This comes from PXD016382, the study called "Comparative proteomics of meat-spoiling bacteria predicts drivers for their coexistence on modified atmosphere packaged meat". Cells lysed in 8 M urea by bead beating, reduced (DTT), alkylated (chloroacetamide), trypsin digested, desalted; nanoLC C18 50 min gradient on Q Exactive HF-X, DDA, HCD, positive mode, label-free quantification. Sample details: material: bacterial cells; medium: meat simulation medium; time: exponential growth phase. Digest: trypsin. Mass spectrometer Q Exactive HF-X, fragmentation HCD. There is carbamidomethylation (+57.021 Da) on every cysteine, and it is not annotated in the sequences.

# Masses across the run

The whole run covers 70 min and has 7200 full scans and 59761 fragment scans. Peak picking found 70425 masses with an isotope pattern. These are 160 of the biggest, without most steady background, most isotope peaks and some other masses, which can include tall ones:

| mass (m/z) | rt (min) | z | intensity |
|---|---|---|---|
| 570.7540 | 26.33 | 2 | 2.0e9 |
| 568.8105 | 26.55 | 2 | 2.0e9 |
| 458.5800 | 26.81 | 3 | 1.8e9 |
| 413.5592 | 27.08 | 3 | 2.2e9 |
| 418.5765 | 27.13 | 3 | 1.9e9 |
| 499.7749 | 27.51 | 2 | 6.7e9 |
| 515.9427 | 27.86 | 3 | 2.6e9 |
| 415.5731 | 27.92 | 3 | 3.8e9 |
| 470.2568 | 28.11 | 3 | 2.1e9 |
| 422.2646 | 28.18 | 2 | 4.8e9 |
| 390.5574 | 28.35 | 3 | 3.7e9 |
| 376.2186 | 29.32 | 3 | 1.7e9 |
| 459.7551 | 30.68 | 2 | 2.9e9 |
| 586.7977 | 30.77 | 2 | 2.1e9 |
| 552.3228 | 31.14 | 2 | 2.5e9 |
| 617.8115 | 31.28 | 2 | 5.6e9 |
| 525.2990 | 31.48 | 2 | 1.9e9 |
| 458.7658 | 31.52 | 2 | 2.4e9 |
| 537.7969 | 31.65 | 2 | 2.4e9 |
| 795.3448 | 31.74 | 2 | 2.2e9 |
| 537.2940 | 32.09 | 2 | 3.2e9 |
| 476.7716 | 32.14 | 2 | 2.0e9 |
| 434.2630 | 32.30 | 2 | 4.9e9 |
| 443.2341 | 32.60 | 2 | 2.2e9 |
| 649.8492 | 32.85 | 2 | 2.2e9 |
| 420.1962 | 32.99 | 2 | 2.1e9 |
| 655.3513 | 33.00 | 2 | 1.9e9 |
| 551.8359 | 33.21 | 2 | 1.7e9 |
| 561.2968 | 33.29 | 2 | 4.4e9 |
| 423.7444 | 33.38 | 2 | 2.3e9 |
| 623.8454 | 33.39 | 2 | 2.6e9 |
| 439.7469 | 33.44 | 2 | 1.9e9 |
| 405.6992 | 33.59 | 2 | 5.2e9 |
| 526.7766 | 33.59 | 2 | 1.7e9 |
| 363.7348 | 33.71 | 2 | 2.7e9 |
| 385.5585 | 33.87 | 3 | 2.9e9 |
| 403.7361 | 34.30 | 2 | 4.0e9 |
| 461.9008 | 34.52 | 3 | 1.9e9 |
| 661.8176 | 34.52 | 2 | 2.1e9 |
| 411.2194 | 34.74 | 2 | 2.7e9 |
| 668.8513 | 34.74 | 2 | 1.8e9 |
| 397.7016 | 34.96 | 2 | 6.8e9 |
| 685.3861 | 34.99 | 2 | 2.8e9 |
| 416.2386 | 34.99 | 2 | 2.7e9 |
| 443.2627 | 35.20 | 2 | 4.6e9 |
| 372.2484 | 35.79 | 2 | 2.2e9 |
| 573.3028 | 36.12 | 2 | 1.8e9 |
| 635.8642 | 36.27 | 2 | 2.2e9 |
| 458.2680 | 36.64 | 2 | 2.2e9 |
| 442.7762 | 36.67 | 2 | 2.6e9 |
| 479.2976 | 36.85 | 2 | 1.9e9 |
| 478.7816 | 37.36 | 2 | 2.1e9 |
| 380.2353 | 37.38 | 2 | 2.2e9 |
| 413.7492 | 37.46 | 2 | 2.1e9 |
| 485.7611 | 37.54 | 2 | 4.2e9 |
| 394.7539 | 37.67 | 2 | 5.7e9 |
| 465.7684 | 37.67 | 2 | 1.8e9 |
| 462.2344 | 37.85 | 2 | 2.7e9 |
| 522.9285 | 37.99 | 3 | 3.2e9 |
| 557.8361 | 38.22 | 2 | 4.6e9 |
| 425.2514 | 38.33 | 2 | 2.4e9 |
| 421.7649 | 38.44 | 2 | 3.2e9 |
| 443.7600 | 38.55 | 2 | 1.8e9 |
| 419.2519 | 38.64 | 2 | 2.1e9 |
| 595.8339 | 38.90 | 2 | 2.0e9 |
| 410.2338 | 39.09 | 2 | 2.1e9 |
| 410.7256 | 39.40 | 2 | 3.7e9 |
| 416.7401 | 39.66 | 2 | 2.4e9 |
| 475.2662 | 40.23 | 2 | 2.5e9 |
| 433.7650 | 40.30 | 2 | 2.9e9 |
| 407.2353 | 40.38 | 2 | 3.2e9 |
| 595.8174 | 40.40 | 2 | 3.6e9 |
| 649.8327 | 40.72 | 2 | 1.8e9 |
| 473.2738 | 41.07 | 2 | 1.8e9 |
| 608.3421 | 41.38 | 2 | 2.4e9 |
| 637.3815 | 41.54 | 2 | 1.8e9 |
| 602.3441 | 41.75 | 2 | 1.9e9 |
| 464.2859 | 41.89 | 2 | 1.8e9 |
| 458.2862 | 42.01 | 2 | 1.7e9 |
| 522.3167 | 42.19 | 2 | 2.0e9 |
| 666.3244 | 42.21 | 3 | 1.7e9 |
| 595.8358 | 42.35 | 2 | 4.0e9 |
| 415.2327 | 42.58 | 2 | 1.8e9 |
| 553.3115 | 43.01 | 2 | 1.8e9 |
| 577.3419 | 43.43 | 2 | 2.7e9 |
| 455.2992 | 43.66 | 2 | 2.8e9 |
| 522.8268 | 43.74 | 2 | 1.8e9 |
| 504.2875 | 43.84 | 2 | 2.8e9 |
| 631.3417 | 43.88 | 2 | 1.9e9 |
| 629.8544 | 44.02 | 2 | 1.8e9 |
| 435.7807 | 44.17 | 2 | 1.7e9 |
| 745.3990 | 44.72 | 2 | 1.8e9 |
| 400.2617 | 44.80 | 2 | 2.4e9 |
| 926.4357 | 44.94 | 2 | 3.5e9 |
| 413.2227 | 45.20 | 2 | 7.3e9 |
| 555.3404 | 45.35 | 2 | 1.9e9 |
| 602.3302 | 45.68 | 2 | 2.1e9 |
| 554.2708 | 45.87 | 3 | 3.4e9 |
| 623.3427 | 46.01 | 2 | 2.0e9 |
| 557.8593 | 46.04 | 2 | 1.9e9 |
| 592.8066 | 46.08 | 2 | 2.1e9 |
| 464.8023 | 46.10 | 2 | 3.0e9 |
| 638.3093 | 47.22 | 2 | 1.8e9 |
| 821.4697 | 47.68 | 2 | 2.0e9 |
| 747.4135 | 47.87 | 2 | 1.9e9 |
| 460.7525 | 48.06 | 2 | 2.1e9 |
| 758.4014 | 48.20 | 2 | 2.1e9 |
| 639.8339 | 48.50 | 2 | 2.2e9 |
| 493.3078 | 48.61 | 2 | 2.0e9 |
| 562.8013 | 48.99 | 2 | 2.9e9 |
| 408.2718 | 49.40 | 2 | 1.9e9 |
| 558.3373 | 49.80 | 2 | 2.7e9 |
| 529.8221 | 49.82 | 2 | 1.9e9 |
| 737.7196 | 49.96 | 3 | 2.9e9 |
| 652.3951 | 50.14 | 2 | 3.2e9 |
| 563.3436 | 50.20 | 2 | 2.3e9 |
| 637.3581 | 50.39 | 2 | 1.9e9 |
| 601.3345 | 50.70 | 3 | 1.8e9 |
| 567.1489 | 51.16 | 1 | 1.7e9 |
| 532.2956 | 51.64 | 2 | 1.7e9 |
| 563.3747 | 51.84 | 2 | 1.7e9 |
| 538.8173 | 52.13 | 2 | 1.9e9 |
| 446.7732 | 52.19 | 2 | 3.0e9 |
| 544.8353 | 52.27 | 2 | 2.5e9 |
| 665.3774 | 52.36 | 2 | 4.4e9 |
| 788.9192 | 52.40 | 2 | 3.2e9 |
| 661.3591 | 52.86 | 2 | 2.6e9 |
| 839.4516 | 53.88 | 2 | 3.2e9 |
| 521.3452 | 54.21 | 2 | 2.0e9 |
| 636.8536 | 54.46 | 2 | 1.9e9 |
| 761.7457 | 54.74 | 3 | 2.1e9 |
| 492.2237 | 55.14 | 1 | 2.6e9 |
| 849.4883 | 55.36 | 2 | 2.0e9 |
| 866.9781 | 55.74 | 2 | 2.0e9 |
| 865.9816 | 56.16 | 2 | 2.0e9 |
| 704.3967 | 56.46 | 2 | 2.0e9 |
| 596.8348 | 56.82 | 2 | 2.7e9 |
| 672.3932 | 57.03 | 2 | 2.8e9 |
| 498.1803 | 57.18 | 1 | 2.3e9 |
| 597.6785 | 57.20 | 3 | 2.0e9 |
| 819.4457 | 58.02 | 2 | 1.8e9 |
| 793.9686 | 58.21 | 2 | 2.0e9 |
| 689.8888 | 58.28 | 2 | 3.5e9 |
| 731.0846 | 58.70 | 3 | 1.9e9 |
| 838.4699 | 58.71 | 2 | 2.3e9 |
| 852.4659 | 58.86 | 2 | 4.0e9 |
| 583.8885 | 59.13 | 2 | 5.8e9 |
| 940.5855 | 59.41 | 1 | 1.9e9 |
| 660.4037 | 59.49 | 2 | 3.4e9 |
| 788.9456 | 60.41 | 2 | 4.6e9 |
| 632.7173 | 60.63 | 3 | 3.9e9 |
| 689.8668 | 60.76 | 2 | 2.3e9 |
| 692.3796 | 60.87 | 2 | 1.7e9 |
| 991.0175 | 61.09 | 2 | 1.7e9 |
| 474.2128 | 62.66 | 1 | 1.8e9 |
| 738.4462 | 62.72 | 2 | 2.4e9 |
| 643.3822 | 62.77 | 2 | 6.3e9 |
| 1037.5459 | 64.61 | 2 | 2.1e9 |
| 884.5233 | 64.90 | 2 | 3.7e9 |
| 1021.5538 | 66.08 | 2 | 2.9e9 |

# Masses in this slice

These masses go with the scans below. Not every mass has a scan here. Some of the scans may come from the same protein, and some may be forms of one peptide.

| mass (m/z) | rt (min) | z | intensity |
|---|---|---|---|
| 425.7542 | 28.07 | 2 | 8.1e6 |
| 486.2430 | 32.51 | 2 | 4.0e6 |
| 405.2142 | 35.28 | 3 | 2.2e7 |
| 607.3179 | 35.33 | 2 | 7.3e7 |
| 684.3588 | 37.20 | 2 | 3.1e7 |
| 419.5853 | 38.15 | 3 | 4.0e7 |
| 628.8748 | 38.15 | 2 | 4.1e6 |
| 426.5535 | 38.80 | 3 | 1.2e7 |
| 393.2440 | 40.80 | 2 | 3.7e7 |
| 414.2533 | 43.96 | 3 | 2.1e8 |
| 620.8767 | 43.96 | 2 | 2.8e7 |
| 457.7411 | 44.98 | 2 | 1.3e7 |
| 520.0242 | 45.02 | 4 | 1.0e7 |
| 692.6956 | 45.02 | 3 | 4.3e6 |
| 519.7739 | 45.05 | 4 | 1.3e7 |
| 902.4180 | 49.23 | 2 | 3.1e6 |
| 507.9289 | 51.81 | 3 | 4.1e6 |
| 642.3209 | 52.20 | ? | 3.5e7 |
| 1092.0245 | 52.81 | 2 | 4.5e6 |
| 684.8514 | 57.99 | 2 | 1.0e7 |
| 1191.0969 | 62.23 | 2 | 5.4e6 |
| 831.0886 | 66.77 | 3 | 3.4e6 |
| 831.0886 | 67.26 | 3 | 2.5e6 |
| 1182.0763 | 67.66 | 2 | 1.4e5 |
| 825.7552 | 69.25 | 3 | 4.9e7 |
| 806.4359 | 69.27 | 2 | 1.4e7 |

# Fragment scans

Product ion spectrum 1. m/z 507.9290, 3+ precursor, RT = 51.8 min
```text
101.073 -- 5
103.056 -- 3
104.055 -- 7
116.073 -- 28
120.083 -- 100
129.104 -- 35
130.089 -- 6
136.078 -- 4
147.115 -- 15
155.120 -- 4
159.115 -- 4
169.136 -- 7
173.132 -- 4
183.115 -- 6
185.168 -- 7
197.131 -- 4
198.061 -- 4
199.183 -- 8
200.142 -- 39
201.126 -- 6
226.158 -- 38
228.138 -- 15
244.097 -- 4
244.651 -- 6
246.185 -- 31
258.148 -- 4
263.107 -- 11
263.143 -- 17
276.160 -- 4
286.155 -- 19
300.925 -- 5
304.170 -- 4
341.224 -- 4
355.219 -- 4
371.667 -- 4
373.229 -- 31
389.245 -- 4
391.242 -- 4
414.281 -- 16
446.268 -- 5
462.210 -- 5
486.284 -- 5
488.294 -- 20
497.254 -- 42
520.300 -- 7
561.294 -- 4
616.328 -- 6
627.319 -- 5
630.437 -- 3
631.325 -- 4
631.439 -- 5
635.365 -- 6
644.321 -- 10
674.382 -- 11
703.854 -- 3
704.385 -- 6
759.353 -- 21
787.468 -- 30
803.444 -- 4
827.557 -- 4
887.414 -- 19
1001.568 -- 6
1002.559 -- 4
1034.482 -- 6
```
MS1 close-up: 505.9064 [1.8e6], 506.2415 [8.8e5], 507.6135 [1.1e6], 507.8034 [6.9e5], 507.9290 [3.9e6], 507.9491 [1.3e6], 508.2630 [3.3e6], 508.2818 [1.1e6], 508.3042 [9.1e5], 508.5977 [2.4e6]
Peaks accounted for:
y1	116.073
y2	263.143
y3	391.242
y4	488.294
y4++	244.651
y5	635.365
b2	286.155
b4	497.254
b5	644.321
b6	759.353
b7	887.414
b8	1034.482
b11++	703.854
y3-H2O	373.229
b6-NH3++	371.667
a5	616.328
int(FPKF)	520.300
imm. Q	101.073
imm. F	120.083
Suggested sequence: REPNFDQFPKFP, very high
Another precursor seems to contribute: NILLDGLEK [z=2] - y1 147.115, b2 228.138, y2 276.160, b3 341.224, y3 389.245, y4 446.268, y5 561.294, y6 674.382, y7 787.468

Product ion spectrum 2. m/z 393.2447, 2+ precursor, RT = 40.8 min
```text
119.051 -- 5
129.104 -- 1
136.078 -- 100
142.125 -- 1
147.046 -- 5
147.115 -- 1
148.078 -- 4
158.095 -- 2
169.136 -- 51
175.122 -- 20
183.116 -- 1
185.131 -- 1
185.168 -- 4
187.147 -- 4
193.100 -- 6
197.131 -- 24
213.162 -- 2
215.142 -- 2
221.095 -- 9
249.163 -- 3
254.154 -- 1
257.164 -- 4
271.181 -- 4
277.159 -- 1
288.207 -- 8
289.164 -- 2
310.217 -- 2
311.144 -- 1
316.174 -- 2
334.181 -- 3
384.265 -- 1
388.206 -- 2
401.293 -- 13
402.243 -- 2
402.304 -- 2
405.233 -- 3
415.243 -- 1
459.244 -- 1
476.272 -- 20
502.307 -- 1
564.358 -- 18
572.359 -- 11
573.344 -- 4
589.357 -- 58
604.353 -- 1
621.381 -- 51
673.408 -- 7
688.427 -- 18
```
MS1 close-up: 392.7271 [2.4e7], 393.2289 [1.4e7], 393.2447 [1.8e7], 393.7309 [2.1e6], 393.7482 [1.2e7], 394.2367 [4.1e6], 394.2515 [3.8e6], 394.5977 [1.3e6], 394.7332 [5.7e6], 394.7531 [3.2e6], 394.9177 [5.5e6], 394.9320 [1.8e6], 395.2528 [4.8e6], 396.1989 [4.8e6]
Peaks accounted for:
y1	175.122
y3	405.233
y4	476.272
y5	589.357
y6	688.427
b2	197.131
b3	310.217
y1-NH3	158.095
y2-NH3	257.164
y3-NH3	388.206
y4-NH3	459.244
a2	169.136
int(IA)	185.131
int(VI-CO)	185.168
int(VI)	213.162
int(IAM)	316.174
int(VIAM)	415.243
Suggested sequence: PVIAMVR, very high

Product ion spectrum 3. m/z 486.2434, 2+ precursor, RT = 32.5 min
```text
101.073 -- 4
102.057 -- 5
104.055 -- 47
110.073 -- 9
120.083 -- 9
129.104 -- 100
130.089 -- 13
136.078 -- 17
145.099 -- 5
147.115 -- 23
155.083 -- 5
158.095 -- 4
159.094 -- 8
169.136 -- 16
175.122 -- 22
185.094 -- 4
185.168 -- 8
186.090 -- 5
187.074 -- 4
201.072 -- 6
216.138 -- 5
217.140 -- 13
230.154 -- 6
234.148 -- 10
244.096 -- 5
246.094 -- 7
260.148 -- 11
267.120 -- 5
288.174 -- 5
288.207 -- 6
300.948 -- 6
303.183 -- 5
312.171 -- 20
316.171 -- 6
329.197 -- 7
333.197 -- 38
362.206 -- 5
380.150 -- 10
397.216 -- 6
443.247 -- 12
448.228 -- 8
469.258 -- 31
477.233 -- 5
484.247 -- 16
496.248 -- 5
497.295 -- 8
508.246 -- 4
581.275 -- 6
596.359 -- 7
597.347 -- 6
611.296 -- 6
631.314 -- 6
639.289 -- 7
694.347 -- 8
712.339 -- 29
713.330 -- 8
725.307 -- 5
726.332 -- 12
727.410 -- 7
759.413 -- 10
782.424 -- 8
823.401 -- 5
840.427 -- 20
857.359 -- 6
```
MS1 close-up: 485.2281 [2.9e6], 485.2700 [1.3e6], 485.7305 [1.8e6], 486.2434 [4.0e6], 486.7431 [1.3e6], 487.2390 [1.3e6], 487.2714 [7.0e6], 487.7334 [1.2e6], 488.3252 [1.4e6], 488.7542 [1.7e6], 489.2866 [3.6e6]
Peaks accounted for:
y1	147.115
y2	333.197
y3	448.228
y4	611.296
y5	712.339
b2	260.148
b5	639.289
y1-H2O	129.104
y1-NH3	130.089
y2-NH3	316.171
y6-NH3	823.401
prec-H2O++	477.233
int(TYD)	380.150
int(KTYD)	508.246
imm. M	104.055
imm. Y	136.078
imm. W	159.094
Suggested sequence: MKTYDWK, very high

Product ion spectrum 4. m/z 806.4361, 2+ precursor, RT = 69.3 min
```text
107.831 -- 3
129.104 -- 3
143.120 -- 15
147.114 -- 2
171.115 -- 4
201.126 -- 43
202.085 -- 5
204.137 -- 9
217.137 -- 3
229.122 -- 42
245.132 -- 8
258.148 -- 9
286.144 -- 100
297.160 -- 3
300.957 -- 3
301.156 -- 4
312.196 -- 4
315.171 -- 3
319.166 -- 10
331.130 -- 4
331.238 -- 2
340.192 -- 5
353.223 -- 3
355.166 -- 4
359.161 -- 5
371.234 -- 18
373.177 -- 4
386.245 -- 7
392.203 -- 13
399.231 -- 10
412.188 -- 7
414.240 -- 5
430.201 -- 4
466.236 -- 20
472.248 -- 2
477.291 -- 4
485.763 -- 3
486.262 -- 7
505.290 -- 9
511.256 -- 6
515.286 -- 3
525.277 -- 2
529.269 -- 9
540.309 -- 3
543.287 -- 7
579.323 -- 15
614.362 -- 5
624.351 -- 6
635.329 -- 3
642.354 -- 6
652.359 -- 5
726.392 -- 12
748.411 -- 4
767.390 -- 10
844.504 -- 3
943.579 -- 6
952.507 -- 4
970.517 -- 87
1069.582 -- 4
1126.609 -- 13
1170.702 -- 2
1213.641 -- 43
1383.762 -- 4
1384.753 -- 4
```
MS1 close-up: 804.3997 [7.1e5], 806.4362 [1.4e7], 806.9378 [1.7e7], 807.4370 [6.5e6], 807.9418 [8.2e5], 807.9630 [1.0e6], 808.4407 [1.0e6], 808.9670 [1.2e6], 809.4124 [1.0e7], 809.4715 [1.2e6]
Peaks accounted for:
y1	147.114
y2	204.137
y3	319.166
y4	466.236
y5	579.323
y6	726.392
y8	970.517
y8++	485.763
y9	1069.582
y10	1126.609
y11	1213.641
y13	1383.762
b2	229.122
b3	286.144
b4	399.231
b5	486.262
b6	543.287
b7	642.354
y1-H2O	129.104
y3-H2O	301.156
y8-H2O	952.507
b6-H2O	525.277
a2	201.126
a3	258.148
a4	371.234
a6	515.286
a7	614.362
int(LG-CO)	143.120
int(LG)	171.115
int(PF-CO)	217.137
int(PF)	245.132
int(GISG)	315.171
int(PFF)	392.203
int(PFFL)	505.290
int(PFFLF)	652.359
int(PFFLFD)	767.390
Suggested sequence: DLGISGVPFFLFDGK, very high

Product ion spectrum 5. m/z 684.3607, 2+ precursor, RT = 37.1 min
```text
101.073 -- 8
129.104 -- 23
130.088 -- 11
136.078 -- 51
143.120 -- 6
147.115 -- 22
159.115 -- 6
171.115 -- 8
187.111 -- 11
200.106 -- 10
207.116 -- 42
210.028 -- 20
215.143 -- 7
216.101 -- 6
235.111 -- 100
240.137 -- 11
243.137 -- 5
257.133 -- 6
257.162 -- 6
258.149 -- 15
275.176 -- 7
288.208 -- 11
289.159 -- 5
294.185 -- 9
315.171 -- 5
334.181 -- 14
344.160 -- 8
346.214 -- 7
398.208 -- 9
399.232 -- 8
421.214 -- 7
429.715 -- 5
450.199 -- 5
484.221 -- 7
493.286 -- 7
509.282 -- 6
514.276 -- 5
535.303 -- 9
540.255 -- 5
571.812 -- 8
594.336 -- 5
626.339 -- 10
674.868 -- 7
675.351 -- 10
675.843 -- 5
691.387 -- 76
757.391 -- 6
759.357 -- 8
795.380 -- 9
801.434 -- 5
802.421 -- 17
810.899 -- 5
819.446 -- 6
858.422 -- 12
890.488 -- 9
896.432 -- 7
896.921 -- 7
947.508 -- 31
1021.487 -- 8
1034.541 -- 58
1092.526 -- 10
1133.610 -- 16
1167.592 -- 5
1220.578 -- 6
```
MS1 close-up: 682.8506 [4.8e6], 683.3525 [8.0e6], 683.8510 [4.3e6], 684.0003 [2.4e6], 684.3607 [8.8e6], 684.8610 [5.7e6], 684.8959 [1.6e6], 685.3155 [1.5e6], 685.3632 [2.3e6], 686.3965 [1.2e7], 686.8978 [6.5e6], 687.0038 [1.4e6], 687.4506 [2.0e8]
Peaks accounted for:
y1	147.115
y2	294.185
y4	493.286
y5	594.336
y6	691.387
y7	819.446
y8	890.488
y9	947.508
y10	1034.541
y11	1133.610
b2	235.111
b3	334.181
b4	421.214
y1-H2O	129.104
y1-NH3	130.088
y7-H2O	801.434
y7-NH3	802.421
a2	207.116
prec-H2O++	675.351
prec-NH3++	675.843
int(AV-CO)	143.120
int(VS-CO)	159.115
int(AV)	171.115
int(VS)	187.111
int(AQ)	200.106
int(SGA)	216.101
int(AVS-H2O)	240.137
int(AVS)	258.149
int(AVSG)	315.171
int(SGAQ)	344.160
int(AQPT)	398.208
imm. Q	101.073
imm. Y	136.078
Suggested sequence: YAVSGAQPTAQFK, very high
Another precursor seems to contribute: DRPDFQVYAQK [z=2] - y2 275.176, y3 346.214, b4 484.221, y4 509.282, b6 759.357, b7 858.422, b8 1021.487, b9 1092.526

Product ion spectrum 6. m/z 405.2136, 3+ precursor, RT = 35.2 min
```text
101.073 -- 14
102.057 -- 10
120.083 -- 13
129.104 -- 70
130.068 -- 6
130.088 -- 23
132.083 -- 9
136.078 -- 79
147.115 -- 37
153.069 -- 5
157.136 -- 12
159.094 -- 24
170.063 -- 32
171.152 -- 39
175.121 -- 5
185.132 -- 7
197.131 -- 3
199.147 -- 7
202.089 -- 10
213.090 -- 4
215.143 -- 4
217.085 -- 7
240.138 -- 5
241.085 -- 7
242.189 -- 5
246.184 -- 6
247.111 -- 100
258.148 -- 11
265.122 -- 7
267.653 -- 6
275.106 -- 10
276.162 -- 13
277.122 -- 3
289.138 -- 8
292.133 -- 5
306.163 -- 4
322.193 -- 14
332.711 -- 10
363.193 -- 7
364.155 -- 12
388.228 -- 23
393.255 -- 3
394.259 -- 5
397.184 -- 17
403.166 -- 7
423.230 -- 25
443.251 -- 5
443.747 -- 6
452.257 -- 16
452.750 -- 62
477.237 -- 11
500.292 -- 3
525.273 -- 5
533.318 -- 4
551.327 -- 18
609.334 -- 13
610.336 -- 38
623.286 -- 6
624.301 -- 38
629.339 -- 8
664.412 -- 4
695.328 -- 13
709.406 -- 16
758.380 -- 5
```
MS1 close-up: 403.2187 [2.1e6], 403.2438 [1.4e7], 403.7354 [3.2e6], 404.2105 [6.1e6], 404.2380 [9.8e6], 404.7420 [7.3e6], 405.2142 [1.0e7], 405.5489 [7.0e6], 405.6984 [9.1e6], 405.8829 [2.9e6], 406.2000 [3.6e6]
Peaks accounted for:
y1	147.115
y2	276.162
y3	423.230
y4	551.327
y5	664.412
y5++	332.711
y1-H2O	129.104
y1-NH3	130.088
y2-H2O	258.148
y2-NH3++	130.068
y4-H2O	533.318
y4-NH3++	267.653
y6-H2O++	388.228
y7-H2O++	452.257
y7-NH3++	452.750
b2-H2O	275.106
b3-H2O	403.166
a1	102.057
a2	265.122
imm. Q	101.073
imm. F	120.083
imm. Y	136.078
Suggested sequence: EYQEIKFEK, very high

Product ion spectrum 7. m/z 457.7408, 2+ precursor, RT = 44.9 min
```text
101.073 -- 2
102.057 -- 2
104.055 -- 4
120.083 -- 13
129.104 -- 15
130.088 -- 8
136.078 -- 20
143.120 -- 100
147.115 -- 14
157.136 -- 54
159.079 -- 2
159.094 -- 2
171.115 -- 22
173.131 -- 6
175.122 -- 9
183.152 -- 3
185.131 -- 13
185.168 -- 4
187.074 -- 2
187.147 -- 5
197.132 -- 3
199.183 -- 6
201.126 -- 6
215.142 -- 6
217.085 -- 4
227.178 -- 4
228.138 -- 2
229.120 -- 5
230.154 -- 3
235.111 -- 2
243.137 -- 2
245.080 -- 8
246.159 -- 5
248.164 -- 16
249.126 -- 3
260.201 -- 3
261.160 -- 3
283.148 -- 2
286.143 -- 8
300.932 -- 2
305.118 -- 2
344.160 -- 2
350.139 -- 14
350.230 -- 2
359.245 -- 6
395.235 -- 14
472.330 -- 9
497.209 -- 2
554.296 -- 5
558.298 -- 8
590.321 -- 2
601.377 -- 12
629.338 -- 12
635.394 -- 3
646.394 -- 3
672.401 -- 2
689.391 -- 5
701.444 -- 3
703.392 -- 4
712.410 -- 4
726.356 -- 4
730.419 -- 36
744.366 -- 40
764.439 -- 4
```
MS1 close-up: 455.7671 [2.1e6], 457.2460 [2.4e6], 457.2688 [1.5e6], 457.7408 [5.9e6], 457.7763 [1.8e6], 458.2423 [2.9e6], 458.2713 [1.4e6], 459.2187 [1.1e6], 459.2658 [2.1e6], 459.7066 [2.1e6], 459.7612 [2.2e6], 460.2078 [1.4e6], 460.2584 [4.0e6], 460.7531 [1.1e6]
Peaks accounted for:
y1	147.115
y2	248.164
y3	395.235
y4	558.298
y5	629.338
y6	744.366
b2	171.115
b3	286.143
y1-H2O	129.104
y1-NH3	130.088
y2-H2O	230.154
y6-H2O	726.356
a2	143.120
int(DA-CO)	159.079
int(DA)	187.074
int(LD-CO)	201.126
int(LD)	229.120
int(AY)	235.111
int(FT)	249.126
int(DAY)	350.139
int(DAYF)	497.209
imm. F	120.083
imm. Y	136.078
Suggested sequence: GLDAYFTK, very high

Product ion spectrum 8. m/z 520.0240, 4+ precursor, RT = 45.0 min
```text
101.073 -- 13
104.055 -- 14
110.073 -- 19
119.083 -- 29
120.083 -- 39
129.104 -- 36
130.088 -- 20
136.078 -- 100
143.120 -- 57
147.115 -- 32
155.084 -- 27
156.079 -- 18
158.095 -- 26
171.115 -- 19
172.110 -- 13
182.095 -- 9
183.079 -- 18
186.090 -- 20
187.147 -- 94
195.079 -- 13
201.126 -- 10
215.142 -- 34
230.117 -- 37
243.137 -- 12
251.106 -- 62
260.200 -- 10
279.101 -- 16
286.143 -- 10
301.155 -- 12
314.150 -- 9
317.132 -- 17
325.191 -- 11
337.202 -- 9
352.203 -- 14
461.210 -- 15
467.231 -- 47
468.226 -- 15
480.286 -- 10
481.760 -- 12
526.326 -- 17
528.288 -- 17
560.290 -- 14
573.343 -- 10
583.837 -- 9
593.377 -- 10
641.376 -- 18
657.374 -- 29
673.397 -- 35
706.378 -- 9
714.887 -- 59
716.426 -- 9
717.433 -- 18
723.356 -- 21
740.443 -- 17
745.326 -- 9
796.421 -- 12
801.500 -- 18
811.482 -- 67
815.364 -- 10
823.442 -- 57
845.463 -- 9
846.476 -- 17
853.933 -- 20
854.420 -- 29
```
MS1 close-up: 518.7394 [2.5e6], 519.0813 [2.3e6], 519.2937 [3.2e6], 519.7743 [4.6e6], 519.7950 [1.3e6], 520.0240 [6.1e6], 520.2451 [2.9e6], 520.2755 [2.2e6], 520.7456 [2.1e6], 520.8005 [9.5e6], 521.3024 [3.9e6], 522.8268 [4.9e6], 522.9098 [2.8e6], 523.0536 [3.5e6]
Peaks accounted for:
y1	147.115
y2	260.200
y6	673.397
y6++	337.202
y7	801.500
y9++	526.326
y10++	583.837
y11++	657.374
y12++	714.887
y13++	796.421
y14++	853.933
y1-H2O	129.104
y1-NH3	130.088
y12-NH3++	706.378
b2-H2O	182.095
b2-NH3	183.079
b4-H2O	352.203
b5-H2O	467.231
b7-H2O	745.326
a1	101.073
a2	172.110
int(GLD)	286.143
imm. H	110.073
imm. F	120.083
imm. Y	136.078
Suggested sequence: QAGLDYDFDHIKPTNTLK isolated at M+1, very high

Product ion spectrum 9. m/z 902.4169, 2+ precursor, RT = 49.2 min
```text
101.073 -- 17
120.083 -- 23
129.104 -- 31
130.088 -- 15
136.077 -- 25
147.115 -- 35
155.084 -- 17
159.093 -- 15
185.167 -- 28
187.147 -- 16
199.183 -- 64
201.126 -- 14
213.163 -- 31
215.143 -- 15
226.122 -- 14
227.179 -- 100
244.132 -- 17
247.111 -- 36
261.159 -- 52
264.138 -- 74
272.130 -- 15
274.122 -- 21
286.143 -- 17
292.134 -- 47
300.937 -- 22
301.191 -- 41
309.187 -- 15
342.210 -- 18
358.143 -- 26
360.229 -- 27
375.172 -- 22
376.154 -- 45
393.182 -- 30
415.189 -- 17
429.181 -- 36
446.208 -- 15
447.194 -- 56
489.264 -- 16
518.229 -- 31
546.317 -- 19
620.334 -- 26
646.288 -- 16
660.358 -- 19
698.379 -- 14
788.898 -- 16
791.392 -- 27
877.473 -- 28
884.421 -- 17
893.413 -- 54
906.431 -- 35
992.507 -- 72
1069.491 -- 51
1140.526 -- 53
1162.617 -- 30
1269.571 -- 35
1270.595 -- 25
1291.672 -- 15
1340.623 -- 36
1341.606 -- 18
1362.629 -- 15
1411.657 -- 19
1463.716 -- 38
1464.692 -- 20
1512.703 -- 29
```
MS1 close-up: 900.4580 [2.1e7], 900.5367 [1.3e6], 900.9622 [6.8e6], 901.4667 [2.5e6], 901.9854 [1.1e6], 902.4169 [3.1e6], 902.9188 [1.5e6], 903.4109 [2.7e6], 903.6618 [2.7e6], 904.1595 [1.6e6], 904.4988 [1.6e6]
Peaks accounted for:
y1	147.115
y2	261.159
y3	360.229
y4	546.317
y5	660.358
y6	791.392
y7	906.431
y8	1069.491
y9	1140.526
y10	1269.571
y11	1340.623
y12	1411.657
y13	1512.703
b2	292.134
b3	393.182
y1-H2O	129.104
y1-NH3	130.088
y2-NH3	244.132
b2-H2O	274.122
b3-H2O	375.172
b3-NH3	376.154
b4-H2O	446.208
b4-NH3	447.194
b5-NH3	518.229
b6-H2O	646.288
a1	101.073
a2	264.138
prec-H2O++	893.413
int(AAE)	272.130
imm. Y	136.077
imm. W	159.093
Suggested sequence: QYTAAEAYDMNWVNK, very high

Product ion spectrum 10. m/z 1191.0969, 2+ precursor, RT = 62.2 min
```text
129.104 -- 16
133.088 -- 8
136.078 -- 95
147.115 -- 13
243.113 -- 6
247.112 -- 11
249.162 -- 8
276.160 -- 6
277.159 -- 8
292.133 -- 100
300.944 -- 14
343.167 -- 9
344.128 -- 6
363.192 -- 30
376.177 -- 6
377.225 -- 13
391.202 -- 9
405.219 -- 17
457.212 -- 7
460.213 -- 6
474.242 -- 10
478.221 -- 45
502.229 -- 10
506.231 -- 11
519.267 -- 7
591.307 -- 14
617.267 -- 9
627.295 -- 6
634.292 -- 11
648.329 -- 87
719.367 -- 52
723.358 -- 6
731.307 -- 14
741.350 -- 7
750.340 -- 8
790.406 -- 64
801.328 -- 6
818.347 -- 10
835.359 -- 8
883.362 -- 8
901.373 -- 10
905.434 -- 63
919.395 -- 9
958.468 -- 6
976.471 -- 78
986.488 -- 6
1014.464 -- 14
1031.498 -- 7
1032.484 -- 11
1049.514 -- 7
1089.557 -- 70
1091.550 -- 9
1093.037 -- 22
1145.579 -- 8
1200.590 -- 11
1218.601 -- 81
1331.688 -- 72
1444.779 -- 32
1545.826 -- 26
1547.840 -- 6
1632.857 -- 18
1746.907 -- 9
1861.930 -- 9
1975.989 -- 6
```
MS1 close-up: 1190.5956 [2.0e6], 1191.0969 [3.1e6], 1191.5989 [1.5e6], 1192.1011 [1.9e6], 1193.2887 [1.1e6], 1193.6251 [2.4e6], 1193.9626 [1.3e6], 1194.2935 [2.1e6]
Peaks accounted for:
y1	147.115
y2	276.160
y3	363.192
y4	478.221
y5	591.307
y6	648.329
y7	719.367
y8	790.406
y9	905.434
y10	976.471
y11	1089.557
y12	1218.601
y13	1331.688
y14	1444.779
y15	1545.826
y16	1632.857
y17	1746.907
y18	1861.930
y19	1975.989
b3	292.133
b4	405.219
b5	519.267
b6	634.292
b10	1049.514
y1-H2O	129.104
y4-H2O	460.213
y10-H2O	958.468
y12-H2O	1200.590
b6-NH3	617.267
b7-NH3	731.307
b8-NH3	818.347
b9-NH3	919.395
b10-H2O	1031.498
b10-NH3	1032.484
a4	377.225
int(YL-CO)	249.162
int(YL)	277.159
int(LND)	343.167
int(NDN)	344.128
int(YLN)	391.202
int(LNDN)	457.212
int(YLND)	506.231
imm. Y	136.078
Suggested sequence: GAYLNDNSTLLELADAAGLDSEK isolated at M+1, very high

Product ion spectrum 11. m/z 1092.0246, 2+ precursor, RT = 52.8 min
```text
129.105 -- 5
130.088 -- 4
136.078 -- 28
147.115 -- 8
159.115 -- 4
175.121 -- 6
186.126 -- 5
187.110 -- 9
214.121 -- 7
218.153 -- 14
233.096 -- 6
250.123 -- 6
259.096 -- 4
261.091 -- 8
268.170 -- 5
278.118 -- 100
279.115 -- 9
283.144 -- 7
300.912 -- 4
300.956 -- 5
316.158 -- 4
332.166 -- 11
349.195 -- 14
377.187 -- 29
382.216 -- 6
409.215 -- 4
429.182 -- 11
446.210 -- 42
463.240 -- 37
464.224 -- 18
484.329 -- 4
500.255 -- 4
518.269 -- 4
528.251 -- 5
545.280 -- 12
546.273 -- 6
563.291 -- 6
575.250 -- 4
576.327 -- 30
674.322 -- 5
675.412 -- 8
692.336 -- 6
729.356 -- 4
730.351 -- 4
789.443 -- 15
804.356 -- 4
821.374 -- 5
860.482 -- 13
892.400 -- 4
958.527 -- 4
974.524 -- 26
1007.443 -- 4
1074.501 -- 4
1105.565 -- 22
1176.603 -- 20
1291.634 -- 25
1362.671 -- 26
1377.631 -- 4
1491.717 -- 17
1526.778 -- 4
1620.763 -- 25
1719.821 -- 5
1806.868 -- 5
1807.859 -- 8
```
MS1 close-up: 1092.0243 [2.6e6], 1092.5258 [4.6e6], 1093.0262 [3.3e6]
Peaks accounted for:
y1	147.115
y2	218.153
y3	349.195
y4	463.240
y5	576.327
y7	789.443
y8	860.482
y9	974.524
y10	1105.565
y11	1176.603
y12	1291.634
y13	1362.671
y14	1491.717
y15	1620.763
y16	1719.821
y17	1806.868
b2	278.118
b3	377.187
b4	464.224
b5	563.291
b6	692.336
b7	821.374
b9	1007.443
y1-H2O	129.105
y1-NH3	130.088
y3-NH3	332.166
b2-NH3	261.091
b4-H2O	446.210
b5-H2O	545.280
b6-H2O	674.322
b7-NH3	804.356
a2	250.123
int(VS-CO)	159.115
int(NV-CO)	186.126
int(VS)	187.110
int(NV)	214.121
int(EE)	259.096
imm. Y	136.078
y17 iso1	1807.859
Suggested sequence: YNVSVEEADAMNANVINMAK, very high

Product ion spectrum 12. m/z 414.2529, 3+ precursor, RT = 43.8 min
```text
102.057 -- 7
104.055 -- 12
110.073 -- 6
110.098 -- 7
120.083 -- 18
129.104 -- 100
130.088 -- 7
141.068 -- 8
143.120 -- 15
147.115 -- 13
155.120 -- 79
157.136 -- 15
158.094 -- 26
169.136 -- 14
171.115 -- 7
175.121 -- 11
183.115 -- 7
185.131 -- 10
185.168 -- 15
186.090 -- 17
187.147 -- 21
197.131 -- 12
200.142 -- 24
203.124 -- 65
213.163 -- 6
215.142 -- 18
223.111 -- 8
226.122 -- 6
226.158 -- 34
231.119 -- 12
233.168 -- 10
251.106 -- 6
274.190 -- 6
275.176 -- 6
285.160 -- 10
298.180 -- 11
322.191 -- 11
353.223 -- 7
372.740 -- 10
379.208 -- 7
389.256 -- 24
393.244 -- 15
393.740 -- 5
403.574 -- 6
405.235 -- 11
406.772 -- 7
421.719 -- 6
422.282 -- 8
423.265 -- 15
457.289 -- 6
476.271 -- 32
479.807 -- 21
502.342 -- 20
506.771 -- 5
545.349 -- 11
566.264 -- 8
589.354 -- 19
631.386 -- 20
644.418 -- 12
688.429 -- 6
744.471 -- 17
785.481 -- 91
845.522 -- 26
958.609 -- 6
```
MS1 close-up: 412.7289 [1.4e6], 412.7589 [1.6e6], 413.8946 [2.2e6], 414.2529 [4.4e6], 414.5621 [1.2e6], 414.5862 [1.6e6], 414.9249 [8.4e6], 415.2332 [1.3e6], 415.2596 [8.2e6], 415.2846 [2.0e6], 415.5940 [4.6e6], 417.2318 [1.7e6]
Against scan 2, the neutral mass is about 455.26 Da heavier. Shared peaks include that scan's y1, y3, y4, y5 and y6.
Peaks accounted for:
y1	175.121
y2	274.190
y3	405.235
y4	476.271
y5	589.354
y6	688.429
y7	785.481
y7++	393.244
y8++	457.289
b2	231.119
y1-NH3	158.094
a2	203.124
int(PKPV)	422.282
imm. M	104.055
Suggested sequence: VMPKPVIAMVR, very high
Another precursor seems to contribute: NAVLTLELGGKK [z=3] - y1 147.115, b2 186.090, b3 285.160, y4 389.256, y5 502.342, y6 631.386, y7 744.471, y8 845.522, y9 958.609

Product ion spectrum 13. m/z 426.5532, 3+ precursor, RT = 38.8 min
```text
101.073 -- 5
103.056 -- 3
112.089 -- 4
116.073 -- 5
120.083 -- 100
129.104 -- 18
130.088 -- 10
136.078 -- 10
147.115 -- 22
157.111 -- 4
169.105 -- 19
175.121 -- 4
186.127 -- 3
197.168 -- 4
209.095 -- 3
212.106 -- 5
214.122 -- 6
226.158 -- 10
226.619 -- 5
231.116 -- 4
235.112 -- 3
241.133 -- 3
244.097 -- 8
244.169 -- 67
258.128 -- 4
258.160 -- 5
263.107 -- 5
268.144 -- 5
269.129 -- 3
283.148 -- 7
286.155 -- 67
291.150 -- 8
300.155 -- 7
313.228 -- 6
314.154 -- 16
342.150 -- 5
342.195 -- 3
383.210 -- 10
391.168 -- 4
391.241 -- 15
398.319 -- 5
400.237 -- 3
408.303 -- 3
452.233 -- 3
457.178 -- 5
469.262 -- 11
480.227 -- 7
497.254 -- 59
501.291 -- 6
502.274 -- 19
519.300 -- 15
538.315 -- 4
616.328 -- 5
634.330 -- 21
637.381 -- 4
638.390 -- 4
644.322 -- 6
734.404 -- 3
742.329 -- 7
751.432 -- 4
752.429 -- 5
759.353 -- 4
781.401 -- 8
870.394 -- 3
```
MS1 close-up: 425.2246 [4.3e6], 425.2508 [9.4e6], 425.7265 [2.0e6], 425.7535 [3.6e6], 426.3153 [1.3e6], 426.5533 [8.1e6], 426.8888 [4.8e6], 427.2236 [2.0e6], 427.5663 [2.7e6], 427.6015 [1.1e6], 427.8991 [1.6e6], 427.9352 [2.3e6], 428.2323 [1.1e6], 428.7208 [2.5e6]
Against scan 1, the neutral mass is about 244.13 Da lighter. Shared peaks include that scan's b2, b4, b5 and b6. Moved by the same mass: that scan's y3 to 147.115 (y1 here), y4 to 244.169 (y2 here), y5 to 391.241 (y3 here).
Peaks accounted for:
y1	147.115
y2	244.169
y3	391.241
y4	519.300
y5	634.330
y6	781.401
b2	286.155
b3	383.210
b4	497.254
b5	644.322
b6	759.353
y1-H2O	129.104
y1-NH3	130.088
y2-H2O	226.158
y4-H2O	501.291
y4-NH3	502.274
b2-H2O	268.144
b2-NH3	269.129
b4-NH3	480.227
b5-NH3++	314.154
b6-NH3	742.329
b7-NH3	870.394
a2	258.160
a4	469.262
a5	616.328
int(PN)	212.106
int(FD-CO)	235.112
int(DQ)	244.097
int(FD)	263.107
int(FDQ)	391.168
imm. Q	101.073
imm. R-NH3	112.089
imm. F	120.083
Suggested sequence: REPNFDQFPK, very high

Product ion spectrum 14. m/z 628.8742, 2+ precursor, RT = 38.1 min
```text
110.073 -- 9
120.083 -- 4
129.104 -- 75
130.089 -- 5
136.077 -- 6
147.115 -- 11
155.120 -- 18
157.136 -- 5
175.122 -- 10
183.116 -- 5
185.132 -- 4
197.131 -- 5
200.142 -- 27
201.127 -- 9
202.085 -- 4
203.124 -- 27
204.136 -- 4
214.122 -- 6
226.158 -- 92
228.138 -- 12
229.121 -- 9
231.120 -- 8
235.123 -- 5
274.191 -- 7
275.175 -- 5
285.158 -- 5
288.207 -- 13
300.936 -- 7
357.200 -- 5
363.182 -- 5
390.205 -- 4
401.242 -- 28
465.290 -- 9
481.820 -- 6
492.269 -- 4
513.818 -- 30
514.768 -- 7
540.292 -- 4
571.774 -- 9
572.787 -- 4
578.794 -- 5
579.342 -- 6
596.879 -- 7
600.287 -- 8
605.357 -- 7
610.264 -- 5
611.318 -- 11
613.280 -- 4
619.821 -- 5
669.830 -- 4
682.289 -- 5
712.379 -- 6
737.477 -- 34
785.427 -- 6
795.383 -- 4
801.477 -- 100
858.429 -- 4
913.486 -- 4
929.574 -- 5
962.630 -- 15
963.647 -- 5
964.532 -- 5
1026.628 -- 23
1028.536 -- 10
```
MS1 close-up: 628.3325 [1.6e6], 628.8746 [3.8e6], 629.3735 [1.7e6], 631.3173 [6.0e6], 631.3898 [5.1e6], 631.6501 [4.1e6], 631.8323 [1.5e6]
Relative to scan 12, the neutral mass is about 16.00 Da heavier. Shared peaks include that scan's b2, y1 and y2. Shifted by that mass, divided by the ion's charge: scan 12's y4 to 492.269, y5 to 605.357, y7 to 801.477, y7++ to 401.242, y8++ to 465.290.
Peaks accounted for:
y1	175.122
y2	274.191
y4	492.269
y5	605.357
y7	801.477
y7++	401.242
y8	929.574
y8++	465.290
y9	1026.628
y9++	513.818
y10++	579.342
b2	231.120
y7-CH4SO	737.477
y9-CH4SO	962.630
y9-CH4SO++	481.820
a2	203.124
int(MPK)	357.200
Suggested sequence: VMPKPVIAM[Oxidation]VR, very high

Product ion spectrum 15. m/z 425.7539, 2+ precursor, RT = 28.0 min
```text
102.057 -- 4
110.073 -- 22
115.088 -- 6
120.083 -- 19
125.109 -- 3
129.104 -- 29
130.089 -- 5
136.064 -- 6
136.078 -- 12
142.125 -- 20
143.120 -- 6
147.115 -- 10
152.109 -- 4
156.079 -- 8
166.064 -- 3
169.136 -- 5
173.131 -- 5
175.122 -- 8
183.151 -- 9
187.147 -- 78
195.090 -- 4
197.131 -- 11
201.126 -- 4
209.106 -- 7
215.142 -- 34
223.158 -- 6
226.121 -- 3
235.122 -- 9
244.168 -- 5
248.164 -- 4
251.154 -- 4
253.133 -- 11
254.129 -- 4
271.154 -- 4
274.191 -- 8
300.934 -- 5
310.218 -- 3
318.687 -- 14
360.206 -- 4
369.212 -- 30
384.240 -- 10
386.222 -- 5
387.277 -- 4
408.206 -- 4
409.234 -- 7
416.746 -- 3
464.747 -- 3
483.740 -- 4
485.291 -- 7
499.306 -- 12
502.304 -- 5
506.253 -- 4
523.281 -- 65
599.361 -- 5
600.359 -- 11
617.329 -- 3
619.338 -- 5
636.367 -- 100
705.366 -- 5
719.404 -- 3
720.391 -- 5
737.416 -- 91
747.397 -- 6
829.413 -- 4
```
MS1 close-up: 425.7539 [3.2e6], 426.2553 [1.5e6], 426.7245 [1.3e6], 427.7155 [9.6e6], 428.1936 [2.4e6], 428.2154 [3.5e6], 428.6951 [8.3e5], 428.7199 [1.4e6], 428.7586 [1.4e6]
Peaks accounted for:
y1	156.079
y2	253.133
y3	409.234
y4	523.281
y5	636.367
y5++	318.687
y6	737.416
y6++	369.212
b2	215.142
y2-H2O	235.122
y4-NH3	506.253
y5-NH3	619.338
y6-H2O	719.404
y6-NH3	720.391
y6-H2O++	360.206
b2-H2O	197.131
b3-H2O	310.218
a2	187.147
prec-H2O++	416.746
int(NR)	271.154
int(INR)	384.240
int(TINR)	485.291
imm. H	110.073
Suggested sequence: ITINRPH, very high

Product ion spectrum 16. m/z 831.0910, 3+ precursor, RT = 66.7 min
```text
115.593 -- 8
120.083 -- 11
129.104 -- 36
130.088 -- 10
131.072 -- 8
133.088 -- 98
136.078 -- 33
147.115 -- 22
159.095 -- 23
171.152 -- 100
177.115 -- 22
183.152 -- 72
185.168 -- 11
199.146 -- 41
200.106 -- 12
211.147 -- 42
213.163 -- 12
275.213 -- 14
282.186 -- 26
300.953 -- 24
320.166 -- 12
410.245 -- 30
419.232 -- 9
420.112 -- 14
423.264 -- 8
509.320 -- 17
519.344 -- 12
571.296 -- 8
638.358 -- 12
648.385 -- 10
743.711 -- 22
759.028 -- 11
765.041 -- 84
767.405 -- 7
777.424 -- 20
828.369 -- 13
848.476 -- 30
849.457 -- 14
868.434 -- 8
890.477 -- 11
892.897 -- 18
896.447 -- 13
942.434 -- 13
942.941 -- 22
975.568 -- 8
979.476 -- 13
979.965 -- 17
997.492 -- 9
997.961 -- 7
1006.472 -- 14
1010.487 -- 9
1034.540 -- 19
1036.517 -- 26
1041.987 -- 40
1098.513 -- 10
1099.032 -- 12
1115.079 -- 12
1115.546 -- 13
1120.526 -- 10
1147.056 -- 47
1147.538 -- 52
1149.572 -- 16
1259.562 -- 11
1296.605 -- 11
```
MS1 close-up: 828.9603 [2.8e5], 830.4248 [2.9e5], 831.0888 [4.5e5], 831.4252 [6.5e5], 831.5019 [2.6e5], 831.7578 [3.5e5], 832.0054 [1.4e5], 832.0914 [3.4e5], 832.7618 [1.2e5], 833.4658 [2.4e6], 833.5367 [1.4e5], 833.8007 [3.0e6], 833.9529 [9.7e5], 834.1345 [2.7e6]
Peaks accounted for:
y1	147.115
y2	275.213
y4	519.344
y5	648.385
y6	777.424
y7	848.476
y8	1034.540
y9	1149.572
y10	1296.605
y13++	828.369
y14++	892.897
y15++	942.434
y16++	1006.472
y17++	1041.987
y18++	1098.513
y19++	1147.056
y19+++	765.041
b2	199.146
y1-H2O	129.104
y1-NH3	130.088
y16-NH3++	997.961
a2	171.152
int(PLA)	282.186
int(PLAQ)	410.245
int(PLAQVE)	638.358
imm. W	159.095
y15++ iso1	942.941
Suggested sequence: VVPLAQVEEETM[Oxidation]DWAEEMLKK, very high

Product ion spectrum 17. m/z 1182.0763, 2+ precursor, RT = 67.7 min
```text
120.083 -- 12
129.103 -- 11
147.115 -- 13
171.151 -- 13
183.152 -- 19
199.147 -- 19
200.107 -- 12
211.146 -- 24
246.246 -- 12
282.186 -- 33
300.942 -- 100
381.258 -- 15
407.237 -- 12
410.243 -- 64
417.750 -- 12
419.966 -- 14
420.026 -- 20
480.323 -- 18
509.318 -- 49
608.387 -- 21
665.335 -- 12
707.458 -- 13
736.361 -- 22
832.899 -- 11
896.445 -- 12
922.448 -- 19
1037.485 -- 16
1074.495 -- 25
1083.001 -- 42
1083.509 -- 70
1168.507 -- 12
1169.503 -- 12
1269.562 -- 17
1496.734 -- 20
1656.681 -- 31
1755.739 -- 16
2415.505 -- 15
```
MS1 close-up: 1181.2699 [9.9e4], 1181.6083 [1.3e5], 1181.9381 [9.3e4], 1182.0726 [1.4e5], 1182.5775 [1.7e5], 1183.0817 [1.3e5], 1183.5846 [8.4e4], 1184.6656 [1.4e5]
Compared with scan 16, this peptide measures about 128.11 Da lighter. Shared peaks include that scan's b2 and y1. Moved by the same mass, divided by the ion's charge: that scan's y10 to 1168.507 (y9 here), y19++ to 1083.001 (y18++ here).
Peaks accounted for:
y1	147.115
y3	407.237
y5	665.335
y6	736.361
y7	922.448
y8	1037.485
y9	1168.507
y10	1269.562
y13	1656.681
y14	1755.739
y18++	1083.001
b2	199.147
b5	480.323
b6	608.387
b7	707.458
y1-H2O	129.103
y18-NH3++	1074.495
a2	171.151
int(PLA)	282.186
int(PLAQ)	410.243
y18++ iso1	1083.509
y9 iso1	1169.503
Suggested sequence: VVPLAQVEEETMDWAEEM[Oxidation]LK, very high

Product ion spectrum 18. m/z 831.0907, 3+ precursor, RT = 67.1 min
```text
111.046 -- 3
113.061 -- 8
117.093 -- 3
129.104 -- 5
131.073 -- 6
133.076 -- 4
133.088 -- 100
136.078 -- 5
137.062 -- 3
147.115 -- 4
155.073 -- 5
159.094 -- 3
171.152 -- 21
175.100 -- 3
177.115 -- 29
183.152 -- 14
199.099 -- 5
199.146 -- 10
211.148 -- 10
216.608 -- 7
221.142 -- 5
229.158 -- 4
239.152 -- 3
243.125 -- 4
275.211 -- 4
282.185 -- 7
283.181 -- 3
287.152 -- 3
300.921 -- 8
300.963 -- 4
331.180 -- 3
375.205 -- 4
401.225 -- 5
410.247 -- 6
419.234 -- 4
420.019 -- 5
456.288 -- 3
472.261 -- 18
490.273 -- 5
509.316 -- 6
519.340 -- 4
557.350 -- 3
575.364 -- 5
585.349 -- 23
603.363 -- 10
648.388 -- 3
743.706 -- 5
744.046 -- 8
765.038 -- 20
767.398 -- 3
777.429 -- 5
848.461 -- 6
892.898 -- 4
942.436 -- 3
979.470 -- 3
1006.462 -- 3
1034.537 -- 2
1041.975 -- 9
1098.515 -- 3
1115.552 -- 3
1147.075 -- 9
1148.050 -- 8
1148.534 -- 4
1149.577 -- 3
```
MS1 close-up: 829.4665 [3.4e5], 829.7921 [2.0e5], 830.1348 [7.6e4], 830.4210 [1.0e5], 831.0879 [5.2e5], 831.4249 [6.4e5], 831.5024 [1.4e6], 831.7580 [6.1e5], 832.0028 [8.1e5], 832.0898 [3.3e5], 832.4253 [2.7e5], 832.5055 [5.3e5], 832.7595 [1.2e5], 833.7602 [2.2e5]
The same precursor as scan 16 and at about the same time. Recurring here: scan 16's y8, y9, y14++, y15++, y16++, y17++, y18++ and y19+++.
Peaks accounted for:
y1	147.115
y2	275.211
y4	519.340
y5	648.388
y6	777.429
y7	848.461
y8	1034.537
y9	1149.577
y14++	892.898
y15++	942.436
y16++	1006.462
y17++	1041.975
y18++	1098.515
y19+++	765.038
b2	199.146
y1-H2O	129.104
a2	171.152
imm. W	159.094
Suggested sequence: VVPLAQVEEETM[Oxidation]DWAEEMLKK, very high

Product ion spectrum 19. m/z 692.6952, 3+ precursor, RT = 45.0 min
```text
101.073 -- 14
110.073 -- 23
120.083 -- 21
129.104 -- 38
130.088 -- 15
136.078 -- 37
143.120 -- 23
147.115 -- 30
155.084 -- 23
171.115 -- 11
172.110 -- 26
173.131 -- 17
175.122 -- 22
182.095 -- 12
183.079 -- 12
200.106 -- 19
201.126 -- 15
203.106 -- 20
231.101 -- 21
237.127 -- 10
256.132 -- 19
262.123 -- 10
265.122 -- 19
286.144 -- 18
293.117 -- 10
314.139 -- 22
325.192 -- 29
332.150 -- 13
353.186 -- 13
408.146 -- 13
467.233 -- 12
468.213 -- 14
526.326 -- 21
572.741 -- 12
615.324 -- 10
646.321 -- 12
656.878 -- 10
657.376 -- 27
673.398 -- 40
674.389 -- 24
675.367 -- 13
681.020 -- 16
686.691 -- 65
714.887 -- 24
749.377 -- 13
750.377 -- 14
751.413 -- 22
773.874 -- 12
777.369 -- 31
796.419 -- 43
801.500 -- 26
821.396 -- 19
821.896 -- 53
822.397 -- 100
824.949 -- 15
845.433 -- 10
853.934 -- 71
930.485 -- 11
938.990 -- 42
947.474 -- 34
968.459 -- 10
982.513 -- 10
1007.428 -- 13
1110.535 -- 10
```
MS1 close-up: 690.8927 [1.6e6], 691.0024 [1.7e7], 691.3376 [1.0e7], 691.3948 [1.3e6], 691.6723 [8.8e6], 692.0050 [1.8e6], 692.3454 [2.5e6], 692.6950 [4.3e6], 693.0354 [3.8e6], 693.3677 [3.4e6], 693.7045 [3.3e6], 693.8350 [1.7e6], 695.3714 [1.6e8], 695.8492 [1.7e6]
Peaks accounted for:
y1	147.115
y6	673.398
y7	801.500
y9++	526.326
y11++	657.376
y12++	714.887
y13++	796.419
y14++	853.934
y16++	938.990
b2	200.106
y1-H2O	129.104
y1-NH3	130.088
y16-NH3++	930.485
b2-H2O	182.095
b2-NH3	183.079
b4-NH3	353.186
b5-H2O	467.233
b5-NH3	468.213
b9-H2O	1007.428
b10-H2O++	572.741
a1	101.073
a2	172.110
prec-H2O+++	686.691
int(GL-CO)	143.120
int(GL)	171.115
int(GLD)	286.144
imm. H	110.073
imm. F	120.083
imm. Y	136.078
Suggested sequence: QAGLDYDFDHIKPTNTLK, high

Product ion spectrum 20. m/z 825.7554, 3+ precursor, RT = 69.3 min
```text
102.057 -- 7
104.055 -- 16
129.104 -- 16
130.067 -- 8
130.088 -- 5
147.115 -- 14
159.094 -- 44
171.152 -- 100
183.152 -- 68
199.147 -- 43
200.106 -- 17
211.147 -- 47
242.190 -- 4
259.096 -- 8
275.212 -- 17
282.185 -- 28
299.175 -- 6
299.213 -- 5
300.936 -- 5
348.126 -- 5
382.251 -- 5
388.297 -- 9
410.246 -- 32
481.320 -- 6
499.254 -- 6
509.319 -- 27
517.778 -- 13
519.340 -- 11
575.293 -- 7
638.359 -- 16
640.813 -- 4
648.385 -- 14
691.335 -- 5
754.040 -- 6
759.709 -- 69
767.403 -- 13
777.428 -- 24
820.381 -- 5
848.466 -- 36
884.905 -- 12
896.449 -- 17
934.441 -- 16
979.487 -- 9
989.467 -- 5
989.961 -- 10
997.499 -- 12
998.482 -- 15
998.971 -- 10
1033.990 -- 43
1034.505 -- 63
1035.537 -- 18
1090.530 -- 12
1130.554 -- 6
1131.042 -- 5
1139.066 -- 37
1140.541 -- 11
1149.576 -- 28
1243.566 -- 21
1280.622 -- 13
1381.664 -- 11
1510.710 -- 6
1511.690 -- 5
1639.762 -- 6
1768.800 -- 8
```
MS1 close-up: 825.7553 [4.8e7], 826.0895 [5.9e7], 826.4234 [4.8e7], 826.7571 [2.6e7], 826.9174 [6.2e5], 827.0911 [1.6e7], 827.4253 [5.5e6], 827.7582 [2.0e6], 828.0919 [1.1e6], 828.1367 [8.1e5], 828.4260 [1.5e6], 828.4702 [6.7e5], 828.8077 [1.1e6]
Compared with scan 18, the neutral mass is about 16.01 Da lighter. The peaks in common include scan 18's b2, y1, y2, y4, y5, y6, y7 and y9. Shifted by that mass, divided by the ion's charge: that scan's y14++ to 884.905, y15++ to 934.441, y17++ to 1033.990, y18++ to 1090.530, y19+++ to 759.709.
Peaks accounted for:
y1	147.115
y2	275.212
y3	388.297
y4	519.340
y5	648.385
y6	777.428
y7	848.466
y8++	517.778
y9	1149.576
y9++	575.293
y10	1280.622
y10++	640.813
y11	1381.664
y11++	691.335
y12	1510.710
y13	1639.762
y13++	820.381
y14	1768.800
y14++	884.905
y15++	934.441
y17++	1033.990
y18++	1090.530
y19++	1139.066
y19+++	759.709
b2	199.147
y1-H2O	129.104
y1-NH3	130.088
y16-H2O++	989.467
y16-NH3++	989.961
y19-NH3++	1130.554
a2	171.152
int(PL-CO)	183.152
int(AQ)	200.106
int(PL)	211.147
int(LK)	242.190
int(EE)	259.096
int(PLA)	282.185
int(AQV)	299.175
int(TMD)	348.126
int(PLAQ)	410.246
int(PLAQV)	509.319
int(PLAQVE)	638.359
imm. E	102.057
imm. M	104.055
imm. W	159.094
Suggested sequence: VVPLAQVEEETMDWAEEMLKK, very high

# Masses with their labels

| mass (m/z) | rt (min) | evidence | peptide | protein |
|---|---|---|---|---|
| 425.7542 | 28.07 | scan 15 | ITINRPH | menB |
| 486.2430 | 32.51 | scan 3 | MKTYDWK | menB |
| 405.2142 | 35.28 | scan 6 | EYQEIKFEK | menB |
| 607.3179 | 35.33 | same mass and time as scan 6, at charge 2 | EYQEIKFEK | menB |
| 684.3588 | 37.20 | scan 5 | YAVSGAQPTAQFK | DsbA family oxidoreductase (A0A1D2L0D1) |
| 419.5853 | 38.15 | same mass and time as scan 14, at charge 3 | VMPKPVIAM[Oxidation]VR | menB |
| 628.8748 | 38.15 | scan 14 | VMPKPVIAM[Oxidation]VR | menB |
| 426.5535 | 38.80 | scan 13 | REPNFDQFPK | menB |
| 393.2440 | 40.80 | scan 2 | PVIAMVR | menB |
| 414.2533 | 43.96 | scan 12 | VMPKPVIAMVR | menB |
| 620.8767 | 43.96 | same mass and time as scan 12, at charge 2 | VMPKPVIAMVR | menB |
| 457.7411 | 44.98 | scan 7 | GLDAYFTK | DsbA family oxidoreductase (A0A1D2L0D1) |
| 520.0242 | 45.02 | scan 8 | QAGLDYDFDHIKPTNTLK isolated at M+1 | DsbA family oxidoreductase (A0A1D2L0D1) |
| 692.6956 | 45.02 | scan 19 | QAGLDYDFDHIKPTNTLK | DsbA family oxidoreductase (A0A1D2L0D1) |
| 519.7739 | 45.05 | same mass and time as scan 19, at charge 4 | QAGLDYDFDHIKPTNTLK | DsbA family oxidoreductase (A0A1D2L0D1) |
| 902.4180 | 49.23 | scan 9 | QYTAAEAYDMNWVNK | menB |
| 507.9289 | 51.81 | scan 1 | REPNFDQFPKFP | menB |
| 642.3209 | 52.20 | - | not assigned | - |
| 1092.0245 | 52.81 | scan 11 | YNVSVEEADAMNANVINMAK | DsbA family oxidoreductase (A0A1D2L0D1) |
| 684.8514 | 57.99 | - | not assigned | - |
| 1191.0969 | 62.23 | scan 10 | GAYLNDNSTLLELADAAGLDSEK isolated at M+1 | DsbA family oxidoreductase (A0A1D2L0D1) |
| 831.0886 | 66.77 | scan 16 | VVPLAQVEEETM[Oxidation]DWAEEMLKK | menB |
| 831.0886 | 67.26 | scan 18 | VVPLAQVEEETM[Oxidation]DWAEEMLKK | menB |
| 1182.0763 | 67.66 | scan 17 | VVPLAQVEEETMDWAEEM[Oxidation]LK | menB |
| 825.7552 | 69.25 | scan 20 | VVPLAQVEEETMDWAEEMLKK | menB |
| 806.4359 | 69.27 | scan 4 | DLGISGVPFFLFDGK | DsbA family oxidoreductase (A0A1D2L0D1) |

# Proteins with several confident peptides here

- Scans 1, 2, 3, 6, 9, 12, 13, 14, 15, 16, 17, 18 and 20: 10 peptides of 1,4-dihydroxy-2-naphthoyl-CoA synthase (menB, A0A1D2LP08). These scans cover residues 1-7, 11-19, 26-32, 105-115, 177-212 and 262-273 of its 273 residues.
- Scans 4, 5, 7, 8, 10, 11 and 19: 6 peptides of DsbA family oxidoreductase (BTBSAS_180002, A0A1D2L0D1). These scans cover residues 60-97, 118-148 and 171-198 of its 230 residues.